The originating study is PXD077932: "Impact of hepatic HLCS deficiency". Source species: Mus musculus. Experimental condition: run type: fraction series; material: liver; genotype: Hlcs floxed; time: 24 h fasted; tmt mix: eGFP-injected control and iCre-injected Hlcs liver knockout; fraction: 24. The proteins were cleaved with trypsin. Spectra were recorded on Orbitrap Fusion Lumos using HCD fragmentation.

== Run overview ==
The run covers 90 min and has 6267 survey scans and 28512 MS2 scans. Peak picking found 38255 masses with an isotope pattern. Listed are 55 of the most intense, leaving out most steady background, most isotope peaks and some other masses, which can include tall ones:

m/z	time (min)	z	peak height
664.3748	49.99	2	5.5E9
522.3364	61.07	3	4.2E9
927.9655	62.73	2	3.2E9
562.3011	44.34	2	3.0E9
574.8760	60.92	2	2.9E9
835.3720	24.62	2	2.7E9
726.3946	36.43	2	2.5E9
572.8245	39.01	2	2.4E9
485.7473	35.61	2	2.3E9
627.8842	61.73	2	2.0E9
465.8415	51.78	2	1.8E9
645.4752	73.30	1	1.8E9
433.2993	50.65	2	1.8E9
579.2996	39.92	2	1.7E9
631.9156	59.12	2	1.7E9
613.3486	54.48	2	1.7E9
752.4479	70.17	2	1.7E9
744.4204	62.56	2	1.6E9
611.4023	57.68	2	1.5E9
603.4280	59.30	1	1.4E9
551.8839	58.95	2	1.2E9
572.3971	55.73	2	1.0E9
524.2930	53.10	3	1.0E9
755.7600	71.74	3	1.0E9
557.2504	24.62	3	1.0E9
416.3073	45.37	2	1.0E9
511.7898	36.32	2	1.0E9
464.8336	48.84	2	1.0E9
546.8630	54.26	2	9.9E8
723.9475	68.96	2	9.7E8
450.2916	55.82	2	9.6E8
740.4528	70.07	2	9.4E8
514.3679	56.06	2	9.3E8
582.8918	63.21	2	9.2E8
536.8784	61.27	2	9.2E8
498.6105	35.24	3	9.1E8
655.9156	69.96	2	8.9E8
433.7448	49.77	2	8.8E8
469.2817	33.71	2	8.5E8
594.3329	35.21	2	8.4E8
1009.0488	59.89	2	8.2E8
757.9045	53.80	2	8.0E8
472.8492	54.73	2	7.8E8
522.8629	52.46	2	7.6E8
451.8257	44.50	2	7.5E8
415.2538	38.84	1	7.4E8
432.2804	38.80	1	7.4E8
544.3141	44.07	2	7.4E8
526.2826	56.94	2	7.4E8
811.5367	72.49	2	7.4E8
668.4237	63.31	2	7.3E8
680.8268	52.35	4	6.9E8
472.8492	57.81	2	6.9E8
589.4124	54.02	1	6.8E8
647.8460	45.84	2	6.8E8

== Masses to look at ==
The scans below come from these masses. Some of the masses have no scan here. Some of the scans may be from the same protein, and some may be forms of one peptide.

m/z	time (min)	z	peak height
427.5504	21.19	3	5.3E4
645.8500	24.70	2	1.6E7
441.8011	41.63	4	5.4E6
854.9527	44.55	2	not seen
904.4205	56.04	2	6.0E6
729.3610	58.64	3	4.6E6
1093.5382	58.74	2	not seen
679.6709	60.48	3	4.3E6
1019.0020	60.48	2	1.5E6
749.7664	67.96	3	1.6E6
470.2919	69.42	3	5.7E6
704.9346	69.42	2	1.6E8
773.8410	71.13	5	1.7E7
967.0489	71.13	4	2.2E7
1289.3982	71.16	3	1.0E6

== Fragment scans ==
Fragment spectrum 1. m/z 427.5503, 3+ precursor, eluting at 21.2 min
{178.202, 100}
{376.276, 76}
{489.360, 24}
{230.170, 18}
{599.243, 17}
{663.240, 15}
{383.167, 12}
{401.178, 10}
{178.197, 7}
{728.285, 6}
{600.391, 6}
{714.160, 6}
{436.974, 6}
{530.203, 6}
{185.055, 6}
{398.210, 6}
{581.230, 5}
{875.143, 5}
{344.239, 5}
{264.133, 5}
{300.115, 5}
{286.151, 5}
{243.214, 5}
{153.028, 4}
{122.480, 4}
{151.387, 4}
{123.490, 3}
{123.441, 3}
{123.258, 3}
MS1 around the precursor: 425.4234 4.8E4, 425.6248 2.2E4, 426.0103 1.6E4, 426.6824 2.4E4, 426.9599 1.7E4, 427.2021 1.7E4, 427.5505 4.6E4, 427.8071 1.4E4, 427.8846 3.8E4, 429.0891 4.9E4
Peptide: ERDM[+15.9949]DELK[+229.1629] (prob. 99%)
Annotated peaks: y1 at 376.276, y2 at 489.360, b2 at 286.151, b3 at 401.178, b5 at 663.240, y3-H2O at 600.391, b3-H2O at 383.167, b4-H2O at 530.203, b5-CH4SO at 599.243, b6-CH4SO at 728.285, cleaved tag at 230.170

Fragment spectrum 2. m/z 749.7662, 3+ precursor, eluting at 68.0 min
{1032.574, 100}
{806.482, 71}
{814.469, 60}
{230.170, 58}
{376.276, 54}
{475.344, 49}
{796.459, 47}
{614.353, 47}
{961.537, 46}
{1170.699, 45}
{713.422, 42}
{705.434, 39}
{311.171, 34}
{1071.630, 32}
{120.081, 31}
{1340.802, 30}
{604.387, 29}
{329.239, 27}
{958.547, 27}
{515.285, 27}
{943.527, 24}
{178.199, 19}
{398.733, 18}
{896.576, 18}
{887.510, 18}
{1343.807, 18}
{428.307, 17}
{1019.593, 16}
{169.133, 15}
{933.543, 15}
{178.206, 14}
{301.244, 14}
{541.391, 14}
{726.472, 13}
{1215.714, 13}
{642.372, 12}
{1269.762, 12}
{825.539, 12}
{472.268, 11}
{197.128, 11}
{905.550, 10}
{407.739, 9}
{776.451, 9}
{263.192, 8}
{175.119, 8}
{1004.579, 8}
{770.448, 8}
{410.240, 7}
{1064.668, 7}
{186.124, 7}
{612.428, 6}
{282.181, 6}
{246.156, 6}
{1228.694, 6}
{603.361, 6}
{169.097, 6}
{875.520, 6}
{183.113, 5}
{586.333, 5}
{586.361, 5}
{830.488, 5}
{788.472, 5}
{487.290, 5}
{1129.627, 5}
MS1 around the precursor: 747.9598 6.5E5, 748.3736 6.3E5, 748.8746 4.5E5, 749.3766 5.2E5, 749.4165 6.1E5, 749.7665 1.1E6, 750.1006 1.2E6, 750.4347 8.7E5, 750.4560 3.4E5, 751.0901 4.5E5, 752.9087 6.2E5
Peptide: [+229.1629]-PGMVVTFAPVNVTTEVK[+229.1629] (prob. 99%)
Annotated peaks: y1 at 376.276, y2 at 475.344, y3 at 604.387, y4 at 705.434, y5 at 806.482, y6 at 905.550, y7 at 1019.593, y9 at 1215.714, b3 at 515.285, b4 at 614.353, b5 at 713.422, b6 at 814.469, b7 at 961.537, b8 at 1032.574, b9 at 1129.627, b10 at 1228.694, y5-H2O at 788.472, b6-H2O at 796.459, b7-H2O at 943.527, a3 at 487.290, a4 at 586.361, a7 at 933.543, a8 at 1004.579, int(AP) at 169.097, int(PV-CO) at 169.133, int(PV) at 197.128, int(PVN) at 311.171, int(PVNV) at 410.240, imm. F at 120.081, cleaved tag at 230.170

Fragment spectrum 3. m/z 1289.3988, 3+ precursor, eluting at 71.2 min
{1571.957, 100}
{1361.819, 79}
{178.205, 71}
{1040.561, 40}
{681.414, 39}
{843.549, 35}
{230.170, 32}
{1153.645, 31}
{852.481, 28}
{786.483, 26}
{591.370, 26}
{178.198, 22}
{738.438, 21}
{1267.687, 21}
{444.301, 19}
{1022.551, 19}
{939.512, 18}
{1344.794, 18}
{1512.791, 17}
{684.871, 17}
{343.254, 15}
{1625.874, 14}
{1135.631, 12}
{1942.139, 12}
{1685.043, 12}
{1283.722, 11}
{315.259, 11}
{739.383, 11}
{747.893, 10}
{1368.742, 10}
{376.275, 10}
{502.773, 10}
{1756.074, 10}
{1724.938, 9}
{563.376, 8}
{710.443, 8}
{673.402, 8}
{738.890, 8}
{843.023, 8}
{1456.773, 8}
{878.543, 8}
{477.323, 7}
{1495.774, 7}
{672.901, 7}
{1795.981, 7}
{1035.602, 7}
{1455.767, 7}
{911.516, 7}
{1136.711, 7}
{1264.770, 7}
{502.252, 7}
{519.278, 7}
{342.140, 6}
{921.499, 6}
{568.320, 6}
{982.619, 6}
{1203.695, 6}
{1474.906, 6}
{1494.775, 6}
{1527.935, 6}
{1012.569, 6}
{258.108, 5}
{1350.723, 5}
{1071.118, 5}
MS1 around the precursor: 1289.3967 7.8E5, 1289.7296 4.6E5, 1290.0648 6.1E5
Peptide: [+229.1629]-LTFFNSTLNTSGLVAQGEALPIPGAHRPGLVTK[+229.1629] with an M+1 precursor (prob. 99%)
Annotated peaks: y1 at 376.275, y2 at 477.323, y6 at 843.549, y8 at 1136.711, y10 at 1264.770, y11 at 1361.819, y11++ at 681.414, y12 at 1474.906, y13 at 1571.957, y13++ at 786.483, y14 at 1685.043, y14++ at 843.023, y15 at 1756.074, y15++ at 878.543, y17 at 1942.139, y18++ at 1035.602, y19++ at 1071.118, b1 at 343.254, b2 at 444.301, b3 at 591.370, b4 at 738.438, b5 at 852.481, b6 at 939.512, b7 at 1040.561, b8 at 1153.645, b9 at 1267.687, b10 at 1368.742, b11 at 1455.767, b12 at 1512.791, b13 at 1625.874, b14 at 1724.938, b15 at 1795.981, y7-NH3 at 982.619, y11-NH3 at 1344.794, y11-NH3++ at 672.901, b6-H2O at 921.499, b7-H2O at 1022.551, b8-H2O at 1135.631, b10-H2O at 1350.723, b12-H2O at 1494.775, b12-NH3 at 1495.774, a1 at 315.259, a3 at 563.376, a4 at 710.443, a6 at 911.516, a7 at 1012.569, int(GEA) at 258.108, int(PGAHR) at 519.278, cleaved tag at 230.170, y11-NH3++ M+1 at 673.402, b11 M+1 at 1456.773

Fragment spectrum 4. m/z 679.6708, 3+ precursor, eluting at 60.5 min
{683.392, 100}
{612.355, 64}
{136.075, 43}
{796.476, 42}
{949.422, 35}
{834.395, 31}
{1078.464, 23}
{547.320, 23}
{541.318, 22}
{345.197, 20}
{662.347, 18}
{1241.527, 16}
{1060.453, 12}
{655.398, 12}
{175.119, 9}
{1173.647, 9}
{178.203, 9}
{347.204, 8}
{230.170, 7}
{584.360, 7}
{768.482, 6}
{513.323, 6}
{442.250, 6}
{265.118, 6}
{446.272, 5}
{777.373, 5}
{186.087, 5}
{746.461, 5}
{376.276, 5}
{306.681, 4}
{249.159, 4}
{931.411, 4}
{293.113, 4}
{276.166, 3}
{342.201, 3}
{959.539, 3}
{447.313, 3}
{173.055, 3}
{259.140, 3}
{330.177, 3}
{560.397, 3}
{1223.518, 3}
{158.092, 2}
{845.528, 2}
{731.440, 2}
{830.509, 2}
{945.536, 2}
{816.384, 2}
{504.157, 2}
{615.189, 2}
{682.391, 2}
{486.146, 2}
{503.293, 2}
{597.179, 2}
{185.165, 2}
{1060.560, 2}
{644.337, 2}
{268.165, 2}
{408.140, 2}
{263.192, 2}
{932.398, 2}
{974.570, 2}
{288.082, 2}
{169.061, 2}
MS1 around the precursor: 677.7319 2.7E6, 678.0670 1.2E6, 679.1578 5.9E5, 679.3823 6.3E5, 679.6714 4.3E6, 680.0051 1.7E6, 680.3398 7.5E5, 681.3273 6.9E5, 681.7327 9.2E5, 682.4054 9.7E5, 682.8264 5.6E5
Peptide: [+229.1629]-DPVAALYEDGDDTVATR (prob. 99%)
Annotated peaks: y1 at 175.119, y2 at 276.166, y3 at 347.204, y4 at 446.272, y5 at 547.320, y6 at 662.347, y7 at 777.373, y8 at 834.395, y9 at 949.422, y10 at 1078.464, y11 at 1241.527, b1 at 345.197, b2 at 442.250, b3 at 541.318, b4 at 612.355, b5 at 683.392, b6 at 796.476, b7 at 959.539, y1-NH3 at 158.092, y2-NH3 at 259.140, y3-NH3 at 330.177, y6-H2O at 644.337, y8-H2O at 816.384, y9-H2O at 931.411, y9-NH3 at 932.398, y10-H2O at 1060.453, y11-H2O at 1223.518, a3 at 513.323, a4 at 584.360, a5 at 655.398, a6 at 768.482, int(DG) at 173.055, int(YE-CO) at 265.118, int(PVA) at 268.165, int(DGD) at 288.082, int(YE) at 293.113, int(YED) at 408.140, imm. Y at 136.075, cleaved tag at 230.170

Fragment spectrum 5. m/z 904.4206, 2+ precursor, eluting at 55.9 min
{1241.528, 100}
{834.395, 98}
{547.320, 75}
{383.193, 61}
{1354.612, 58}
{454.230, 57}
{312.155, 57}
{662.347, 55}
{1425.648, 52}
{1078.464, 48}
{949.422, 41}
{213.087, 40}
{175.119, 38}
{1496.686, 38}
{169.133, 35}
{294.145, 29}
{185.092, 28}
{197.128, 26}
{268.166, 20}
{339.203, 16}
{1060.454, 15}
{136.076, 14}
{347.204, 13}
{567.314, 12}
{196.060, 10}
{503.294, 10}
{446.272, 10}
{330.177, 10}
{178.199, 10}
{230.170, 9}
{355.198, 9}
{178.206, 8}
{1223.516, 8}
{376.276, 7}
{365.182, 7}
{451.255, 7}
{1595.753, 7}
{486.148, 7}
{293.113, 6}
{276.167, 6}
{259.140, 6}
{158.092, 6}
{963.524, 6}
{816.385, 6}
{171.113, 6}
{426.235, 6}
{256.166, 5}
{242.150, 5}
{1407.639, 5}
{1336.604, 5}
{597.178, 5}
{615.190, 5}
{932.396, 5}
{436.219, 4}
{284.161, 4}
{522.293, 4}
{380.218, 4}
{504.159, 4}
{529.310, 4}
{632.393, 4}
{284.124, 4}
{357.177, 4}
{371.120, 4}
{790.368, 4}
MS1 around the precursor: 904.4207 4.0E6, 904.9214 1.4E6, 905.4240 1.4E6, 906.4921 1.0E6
Relative to scan 4, this peptide measures about 229.16 Da lighter. Recurring here: that scan's y3, y4, y5, y6, y8, y9, y10 and y11. Moved by the same mass: that scan's b2 to 213.087, b3 to 312.155, b4 to 383.193, b5 to 454.230, b6 to 567.314.
Peptide: DPVAALYEDGDDTVATR (prob. 99%)
Annotated peaks: y1 at 175.119, y2 at 276.167, y3 at 347.204, y4 at 446.272, y5 at 547.320, y6 at 662.347, y8 at 834.395, y9 at 949.422, y10 at 1078.464, y11 at 1241.528, y12 at 1354.612, y13 at 1425.648, y14 at 1496.686, y15 at 1595.753, b2 at 213.087, b3 at 312.155, b4 at 383.193, b5 at 454.230, b6 at 567.314, y1-NH3 at 158.092, y2-NH3 at 259.140, y3-NH3 at 330.177, y5-H2O at 529.310, y8-H2O at 816.385, y9-NH3 at 932.396, y10-H2O at 1060.454, y11-H2O at 1223.516, y12-H2O at 1336.604, y13-H2O at 1407.639, b3-H2O at 294.145, b4-H2O at 365.182, b5-H2O at 436.219, a2 at 185.092, a3 at 284.161, a4 at 355.198, a5 at 426.235, int(PV-CO) at 169.133, int(VA) at 171.113, int(PV) at 197.128, int(VAA) at 242.150, int(AAL) at 256.166, int(PVA) at 268.166, int(YE) at 293.113, int(PVAA) at 339.203, imm. Y at 136.076

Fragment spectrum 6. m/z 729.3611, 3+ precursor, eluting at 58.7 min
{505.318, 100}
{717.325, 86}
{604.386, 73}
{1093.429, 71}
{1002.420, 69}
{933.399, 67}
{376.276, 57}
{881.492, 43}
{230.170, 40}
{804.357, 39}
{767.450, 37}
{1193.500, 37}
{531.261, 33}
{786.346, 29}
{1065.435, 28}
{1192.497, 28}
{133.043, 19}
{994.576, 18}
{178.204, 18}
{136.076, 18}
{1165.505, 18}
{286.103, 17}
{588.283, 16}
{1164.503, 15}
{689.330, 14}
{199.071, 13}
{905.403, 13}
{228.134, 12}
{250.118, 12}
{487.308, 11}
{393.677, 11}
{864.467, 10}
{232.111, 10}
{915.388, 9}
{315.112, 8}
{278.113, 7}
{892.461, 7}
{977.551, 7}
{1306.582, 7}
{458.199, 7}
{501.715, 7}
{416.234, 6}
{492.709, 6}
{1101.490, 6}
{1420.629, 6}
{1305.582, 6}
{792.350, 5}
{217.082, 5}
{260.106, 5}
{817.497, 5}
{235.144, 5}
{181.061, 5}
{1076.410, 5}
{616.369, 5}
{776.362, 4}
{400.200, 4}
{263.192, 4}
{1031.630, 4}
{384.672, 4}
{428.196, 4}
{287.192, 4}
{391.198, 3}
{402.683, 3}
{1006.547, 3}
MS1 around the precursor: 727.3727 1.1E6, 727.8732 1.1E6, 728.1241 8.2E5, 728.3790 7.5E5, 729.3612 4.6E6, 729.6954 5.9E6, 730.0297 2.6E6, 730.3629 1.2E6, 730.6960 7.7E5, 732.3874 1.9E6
Peptide: [+229.1629]-GEDGESEC[+57.0215]VINYVEK[+229.1629] (prob. 99%)
Annotated peaks: y1 at 376.276, y2 at 505.318, y3 at 604.386, y4 at 767.450, y5 at 881.492, y6 at 994.576, b1 at 287.192, b2 at 416.234, b3 at 531.261, b4 at 588.283, b5 at 717.325, b6 at 804.357, b7 at 933.399, b8 at 1093.429, b9 at 1192.497, b10 at 1305.582, y2-H2O at 487.308, y5-NH3 at 864.467, y6-NH3 at 977.551, b6-H2O at 786.346, b7-H2O at 915.388, a5 at 689.330, a6 at 776.362, a7 at 905.403, a8 at 1065.435, a9 at 1164.503, int(ES-H2O) at 199.071, int(ES) at 217.082, int(IN) at 228.134, int(C[+57.0215]V-CO) at 232.111, int(NY-CO) at 250.118, int(C[+57.0215]V) at 260.106, int(NY) at 278.113, int(INY) at 391.198, imm. C(cam) at 133.043, imm. Y at 136.076, cleaved tag at 230.170, a9 M+1 at 1165.505, b9 M+1 at 1193.500, b10 M+1 at 1306.582

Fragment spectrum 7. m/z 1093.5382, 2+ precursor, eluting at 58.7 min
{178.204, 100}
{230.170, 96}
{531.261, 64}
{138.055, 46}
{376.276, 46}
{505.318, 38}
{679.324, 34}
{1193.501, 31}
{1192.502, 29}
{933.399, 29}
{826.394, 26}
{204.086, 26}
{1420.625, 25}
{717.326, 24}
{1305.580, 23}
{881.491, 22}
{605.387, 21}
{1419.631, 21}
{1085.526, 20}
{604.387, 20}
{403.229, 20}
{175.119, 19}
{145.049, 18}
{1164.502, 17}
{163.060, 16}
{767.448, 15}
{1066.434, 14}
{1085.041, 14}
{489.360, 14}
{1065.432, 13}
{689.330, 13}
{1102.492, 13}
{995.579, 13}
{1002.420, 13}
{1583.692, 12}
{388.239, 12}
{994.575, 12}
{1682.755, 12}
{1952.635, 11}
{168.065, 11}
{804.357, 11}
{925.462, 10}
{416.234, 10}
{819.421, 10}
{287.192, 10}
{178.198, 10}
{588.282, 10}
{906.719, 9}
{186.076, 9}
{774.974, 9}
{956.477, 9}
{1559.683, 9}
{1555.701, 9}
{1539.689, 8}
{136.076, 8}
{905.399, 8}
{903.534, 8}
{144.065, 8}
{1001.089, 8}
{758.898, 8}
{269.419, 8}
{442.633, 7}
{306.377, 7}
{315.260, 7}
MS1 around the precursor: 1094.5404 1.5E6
The same neutral mass as scan 6, in a different charge state and at about the same time. Shared peaks include scan 6's b9, b10, y1, y2, y3, y4, y5 and y6.
Peptide: [+229.1629]-GEDGESEC[+57.0215]VINYVEK[+229.1629] (prob. 99%)
Annotated peaks: y1 at 376.276, y2 at 505.318, y3 at 604.387, y4 at 767.448, y5 at 881.491, y6 at 994.575, b1 at 287.192, b2 at 416.234, b3 at 531.261, b4 at 588.282, b5 at 717.326, b6 at 804.357, b7 at 933.399, b9 at 1192.502, b10 at 1305.580, b11 at 1419.631, a2 at 388.239, a5 at 689.330, a7 at 905.399, a9 at 1164.502, imm. Y at 136.076, cleaved tag at 230.170, y6 M+1 at 995.579, b9 M+1 at 1193.501, b11 M+1 at 1420.625

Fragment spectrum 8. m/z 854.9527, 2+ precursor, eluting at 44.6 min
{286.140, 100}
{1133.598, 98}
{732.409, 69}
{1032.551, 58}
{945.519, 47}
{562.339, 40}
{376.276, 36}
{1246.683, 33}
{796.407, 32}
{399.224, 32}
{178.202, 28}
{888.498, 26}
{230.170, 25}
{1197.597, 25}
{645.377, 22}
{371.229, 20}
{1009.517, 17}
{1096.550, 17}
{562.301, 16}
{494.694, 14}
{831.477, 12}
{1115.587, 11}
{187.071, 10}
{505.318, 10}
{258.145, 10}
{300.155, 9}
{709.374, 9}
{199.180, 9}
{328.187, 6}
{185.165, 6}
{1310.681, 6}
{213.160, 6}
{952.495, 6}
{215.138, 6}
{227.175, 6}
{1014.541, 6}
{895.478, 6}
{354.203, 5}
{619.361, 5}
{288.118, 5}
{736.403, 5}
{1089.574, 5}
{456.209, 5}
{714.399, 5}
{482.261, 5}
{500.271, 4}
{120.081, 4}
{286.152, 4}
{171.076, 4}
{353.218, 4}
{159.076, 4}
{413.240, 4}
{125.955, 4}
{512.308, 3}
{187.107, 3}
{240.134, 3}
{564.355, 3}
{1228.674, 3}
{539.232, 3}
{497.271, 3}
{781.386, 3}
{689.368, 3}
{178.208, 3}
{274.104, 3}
Peptide: ADVIITSGGVSM[+15.9949]GEK[+229.1629] (prob. 99%)
Annotated peaks: y1 at 376.276, y2 at 505.318, y3 at 562.339, y4 at 709.374, y5 at 796.407, y6 at 895.478, y7 at 952.495, y8 at 1009.517, y9 at 1096.550, y10 at 1197.597, y11 at 1310.681, b2 at 187.071, b3 at 286.140, b4 at 399.224, b5 at 512.308, y4-CH4SO at 645.377, y5-CH4SO at 732.409, y6-CH4SO at 831.477, y7-CH4SO at 888.498, y8-CH4SO at 945.519, y9-CH4SO at 1032.551, y10-CH4SO at 1133.598, y11-CH4SO at 1246.683, a2 at 159.076, a3 at 258.145, a4 at 371.229, int(DVI) at 328.187, cleaved tag at 230.170

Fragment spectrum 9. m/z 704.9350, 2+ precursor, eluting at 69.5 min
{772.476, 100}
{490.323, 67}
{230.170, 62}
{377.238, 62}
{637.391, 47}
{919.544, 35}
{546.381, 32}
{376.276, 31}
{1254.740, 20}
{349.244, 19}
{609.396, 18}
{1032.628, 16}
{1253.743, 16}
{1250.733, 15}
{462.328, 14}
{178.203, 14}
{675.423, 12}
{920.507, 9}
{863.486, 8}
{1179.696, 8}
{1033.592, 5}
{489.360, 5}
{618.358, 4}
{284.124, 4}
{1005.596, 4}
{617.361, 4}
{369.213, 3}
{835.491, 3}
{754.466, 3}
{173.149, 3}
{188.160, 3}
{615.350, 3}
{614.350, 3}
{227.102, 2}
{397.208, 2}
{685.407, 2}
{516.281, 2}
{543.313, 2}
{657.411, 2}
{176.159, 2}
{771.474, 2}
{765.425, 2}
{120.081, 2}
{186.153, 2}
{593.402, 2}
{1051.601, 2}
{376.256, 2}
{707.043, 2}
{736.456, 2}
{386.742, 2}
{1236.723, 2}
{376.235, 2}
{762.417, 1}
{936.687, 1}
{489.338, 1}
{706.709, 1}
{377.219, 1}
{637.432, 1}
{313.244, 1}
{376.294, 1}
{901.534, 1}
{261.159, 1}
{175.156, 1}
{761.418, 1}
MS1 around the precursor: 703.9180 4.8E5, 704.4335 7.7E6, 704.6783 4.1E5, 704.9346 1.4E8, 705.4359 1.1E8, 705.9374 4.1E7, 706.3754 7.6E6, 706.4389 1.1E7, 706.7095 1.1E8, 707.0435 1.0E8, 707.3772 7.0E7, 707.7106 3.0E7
Peptide: [+229.1629]-FLFPEGIK[+229.1629] (prob. 99%)
Annotated peaks: y1 at 376.276, y2 at 489.360, y3 at 546.381, y4 at 675.423, y5 at 772.476, y5++ at 386.742, y6 at 919.544, y7 at 1032.628, b1 at 377.238, b2 at 490.323, b3 at 637.391, b5 at 863.486, b6 at 920.507, b7 at 1033.592, y4-H2O at 657.411, y5-H2O at 754.466, y6-H2O at 901.534, a1 at 349.244, a2 at 462.328, a3 at 609.396, a5 at 835.491, a7 at 1005.596, int(PE) at 227.102, int(LF) at 261.159, int(PEG) at 284.124, int(PEGI) at 397.208, imm. F at 120.081, cleaved tag at 230.170

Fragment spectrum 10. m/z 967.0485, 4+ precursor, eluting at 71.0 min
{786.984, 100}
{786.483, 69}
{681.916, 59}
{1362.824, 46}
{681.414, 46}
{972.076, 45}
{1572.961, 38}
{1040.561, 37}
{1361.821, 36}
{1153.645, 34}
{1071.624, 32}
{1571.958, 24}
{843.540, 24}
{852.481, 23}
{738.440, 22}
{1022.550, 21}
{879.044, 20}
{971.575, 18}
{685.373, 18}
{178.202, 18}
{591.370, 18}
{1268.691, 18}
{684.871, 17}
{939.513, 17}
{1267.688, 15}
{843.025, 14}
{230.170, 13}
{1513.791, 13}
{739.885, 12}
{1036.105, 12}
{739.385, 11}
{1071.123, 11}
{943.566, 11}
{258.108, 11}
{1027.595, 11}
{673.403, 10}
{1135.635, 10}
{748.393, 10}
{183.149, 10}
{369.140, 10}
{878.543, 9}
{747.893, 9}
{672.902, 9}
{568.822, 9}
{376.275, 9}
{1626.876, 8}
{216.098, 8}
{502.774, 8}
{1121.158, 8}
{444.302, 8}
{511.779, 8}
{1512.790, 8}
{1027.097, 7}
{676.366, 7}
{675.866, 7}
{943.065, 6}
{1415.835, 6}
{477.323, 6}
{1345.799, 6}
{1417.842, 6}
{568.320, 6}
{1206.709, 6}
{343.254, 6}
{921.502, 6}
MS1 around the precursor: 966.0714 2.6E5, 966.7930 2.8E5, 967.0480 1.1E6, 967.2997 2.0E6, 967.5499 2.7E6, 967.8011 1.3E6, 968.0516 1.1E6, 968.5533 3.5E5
Peptide: [+229.1629]-LTFFNSTLNTSGLVAQGEALPIPGAHRPGLVTK[+229.1629] (prob. 99%)
Annotated peaks: y1 at 376.275, y2 at 477.323, y11 at 1361.821, y11++ at 681.414, y13 at 1571.958, y13++ at 786.483, y14++ at 843.025, y15++ at 878.543, y16++ at 943.065, y17++ at 971.575, y19++ at 1071.123, b1 at 343.254, b2 at 444.302, b3 at 591.370, b4 at 738.440, b5 at 852.481, b6 at 939.513, b7 at 1040.561, b8 at 1153.645, b9 at 1267.688, b12 at 1512.790, y11-NH3++ at 672.902, y18-NH3++ at 1027.097, b6-H2O at 921.502, b7-H2O at 1022.550, b8-H2O at 1135.635, int(NT) at 216.098, int(GEA) at 258.108, cleaved tag at 230.170, y11-NH3++ M+1 at 673.403, y11++ M+1 at 681.916, y13++ M+1 at 786.984, y16++ M+1 at 943.566, y18-NH3++ M+1 at 1027.595, b9 M+1 at 1268.691, y11 M+1 at 1362.824, b12 M+1 at 1513.791, y13 M+1 at 1572.961

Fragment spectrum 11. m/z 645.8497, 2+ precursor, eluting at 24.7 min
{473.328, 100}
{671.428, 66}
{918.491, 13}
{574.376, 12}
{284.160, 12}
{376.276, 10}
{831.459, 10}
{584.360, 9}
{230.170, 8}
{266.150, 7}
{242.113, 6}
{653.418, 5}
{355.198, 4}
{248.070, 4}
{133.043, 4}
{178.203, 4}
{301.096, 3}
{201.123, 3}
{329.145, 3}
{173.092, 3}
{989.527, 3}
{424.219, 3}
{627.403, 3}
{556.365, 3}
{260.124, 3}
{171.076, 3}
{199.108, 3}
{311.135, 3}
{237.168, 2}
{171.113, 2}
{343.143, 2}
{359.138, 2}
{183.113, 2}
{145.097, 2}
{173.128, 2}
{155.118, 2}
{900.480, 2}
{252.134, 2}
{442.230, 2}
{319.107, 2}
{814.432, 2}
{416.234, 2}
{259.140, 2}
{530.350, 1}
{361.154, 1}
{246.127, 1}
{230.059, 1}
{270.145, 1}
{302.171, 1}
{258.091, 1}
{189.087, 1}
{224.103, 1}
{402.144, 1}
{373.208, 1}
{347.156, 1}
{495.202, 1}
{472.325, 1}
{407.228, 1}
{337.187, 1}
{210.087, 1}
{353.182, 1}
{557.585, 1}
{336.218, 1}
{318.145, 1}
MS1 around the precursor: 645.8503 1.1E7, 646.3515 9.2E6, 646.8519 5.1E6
Peptide: LSTASC[+57.0215]PTPK[+229.1629] (prob. 99%)
Annotated peaks: y1 at 376.276, y2 at 473.328, y3 at 574.376, y4 at 671.428, y5 at 831.459, y5++ at 416.234, y6 at 918.491, y7 at 989.527, b2 at 201.123, b3 at 302.171, b4 at 373.208, y3-H2O at 556.365, y4-H2O at 653.418, y5-NH3 at 814.432, y5-H2O++ at 407.228, y6-H2O at 900.480, b2-H2O at 183.113, b3-H2O at 284.160, b4-H2O at 355.198, b5-H2O at 442.230, a2 at 173.128, int(TA-CO) at 145.097, int(ST-H2O) at 171.076, int(PT-CO) at 171.113, int(TA) at 173.092, int(ST) at 189.087, int(PT) at 199.108, int(SC[+57.0215]-H2O) at 230.059, int(STA-H2O) at 242.113, int(SC[+57.0215]) at 248.070, int(C[+57.0215]P) at 258.091, int(STA) at 260.124, int(ASC[+57.0215]-H2O) at 301.096, int(ASC[+57.0215]) at 319.107, int(STAS) at 347.156, int(C[+57.0215]PT) at 359.138, imm. C(cam) at 133.043, cleaved tag at 230.170

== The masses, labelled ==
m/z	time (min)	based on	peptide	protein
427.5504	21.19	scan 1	ERDM[+15.9949]DELK[+229.1629]	Atp1a1
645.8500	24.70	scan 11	LSTASC[+57.0215]PTPK[+229.1629]	Gphn
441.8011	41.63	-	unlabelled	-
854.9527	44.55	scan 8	ADVIITSGGVSM[+15.9949]GEK[+229.1629]	Gphn
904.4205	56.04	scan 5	DPVAALYEDGDDTVATR	Lcat
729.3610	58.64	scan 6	[+229.1629]-GEDGESEC[+57.0215]VINYVEK[+229.1629]	Aldh1l1
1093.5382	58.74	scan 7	[+229.1629]-GEDGESEC[+57.0215]VINYVEK[+229.1629]	Aldh1l1
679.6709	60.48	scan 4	[+229.1629]-DPVAALYEDGDDTVATR	Lcat
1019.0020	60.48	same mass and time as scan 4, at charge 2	[+229.1629]-DPVAALYEDGDDTVATR	Lcat
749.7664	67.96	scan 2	[+229.1629]-PGMVVTFAPVNVTTEVK[+229.1629]	Eef1a1
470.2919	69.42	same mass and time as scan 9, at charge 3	[+229.1629]-FLFPEGIK[+229.1629]	Aldh1l1 (or a close relative)
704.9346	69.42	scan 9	[+229.1629]-FLFPEGIK[+229.1629]	Aldh1l1 (or a close relative)
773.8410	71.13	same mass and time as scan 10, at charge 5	[+229.1629]-LTFFNSTLNTSGLVAQGEALPIPGAHRPGLVTK[+229.1629]	Aldh1l1
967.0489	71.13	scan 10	[+229.1629]-LTFFNSTLNTSGLVAQGEALPIPGAHRPGLVTK[+229.1629]	Aldh1l1
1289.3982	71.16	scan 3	[+229.1629]-LTFFNSTLNTSGLVAQGEALPIPGAHRPGLVTK[+229.1629] with an M+1 precursor	Aldh1l1

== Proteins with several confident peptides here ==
- Scans 3, 6, 7, 9 and 10: 3 peptides of Cytosolic 10-formyltetrahydrofolate dehydrogenase (Aldh1l1, Q8R0Y6). These scans cover residues 167-174, 242-274 and 397-411 of its 902 residues. 1 of the peptides could also come from a close relative.
- Scans 8 and 11: 2 peptides of Gephyrin (Gphn, Q8BUV3). These scans cover residues 279-288 and 598-612 of its 769 residues.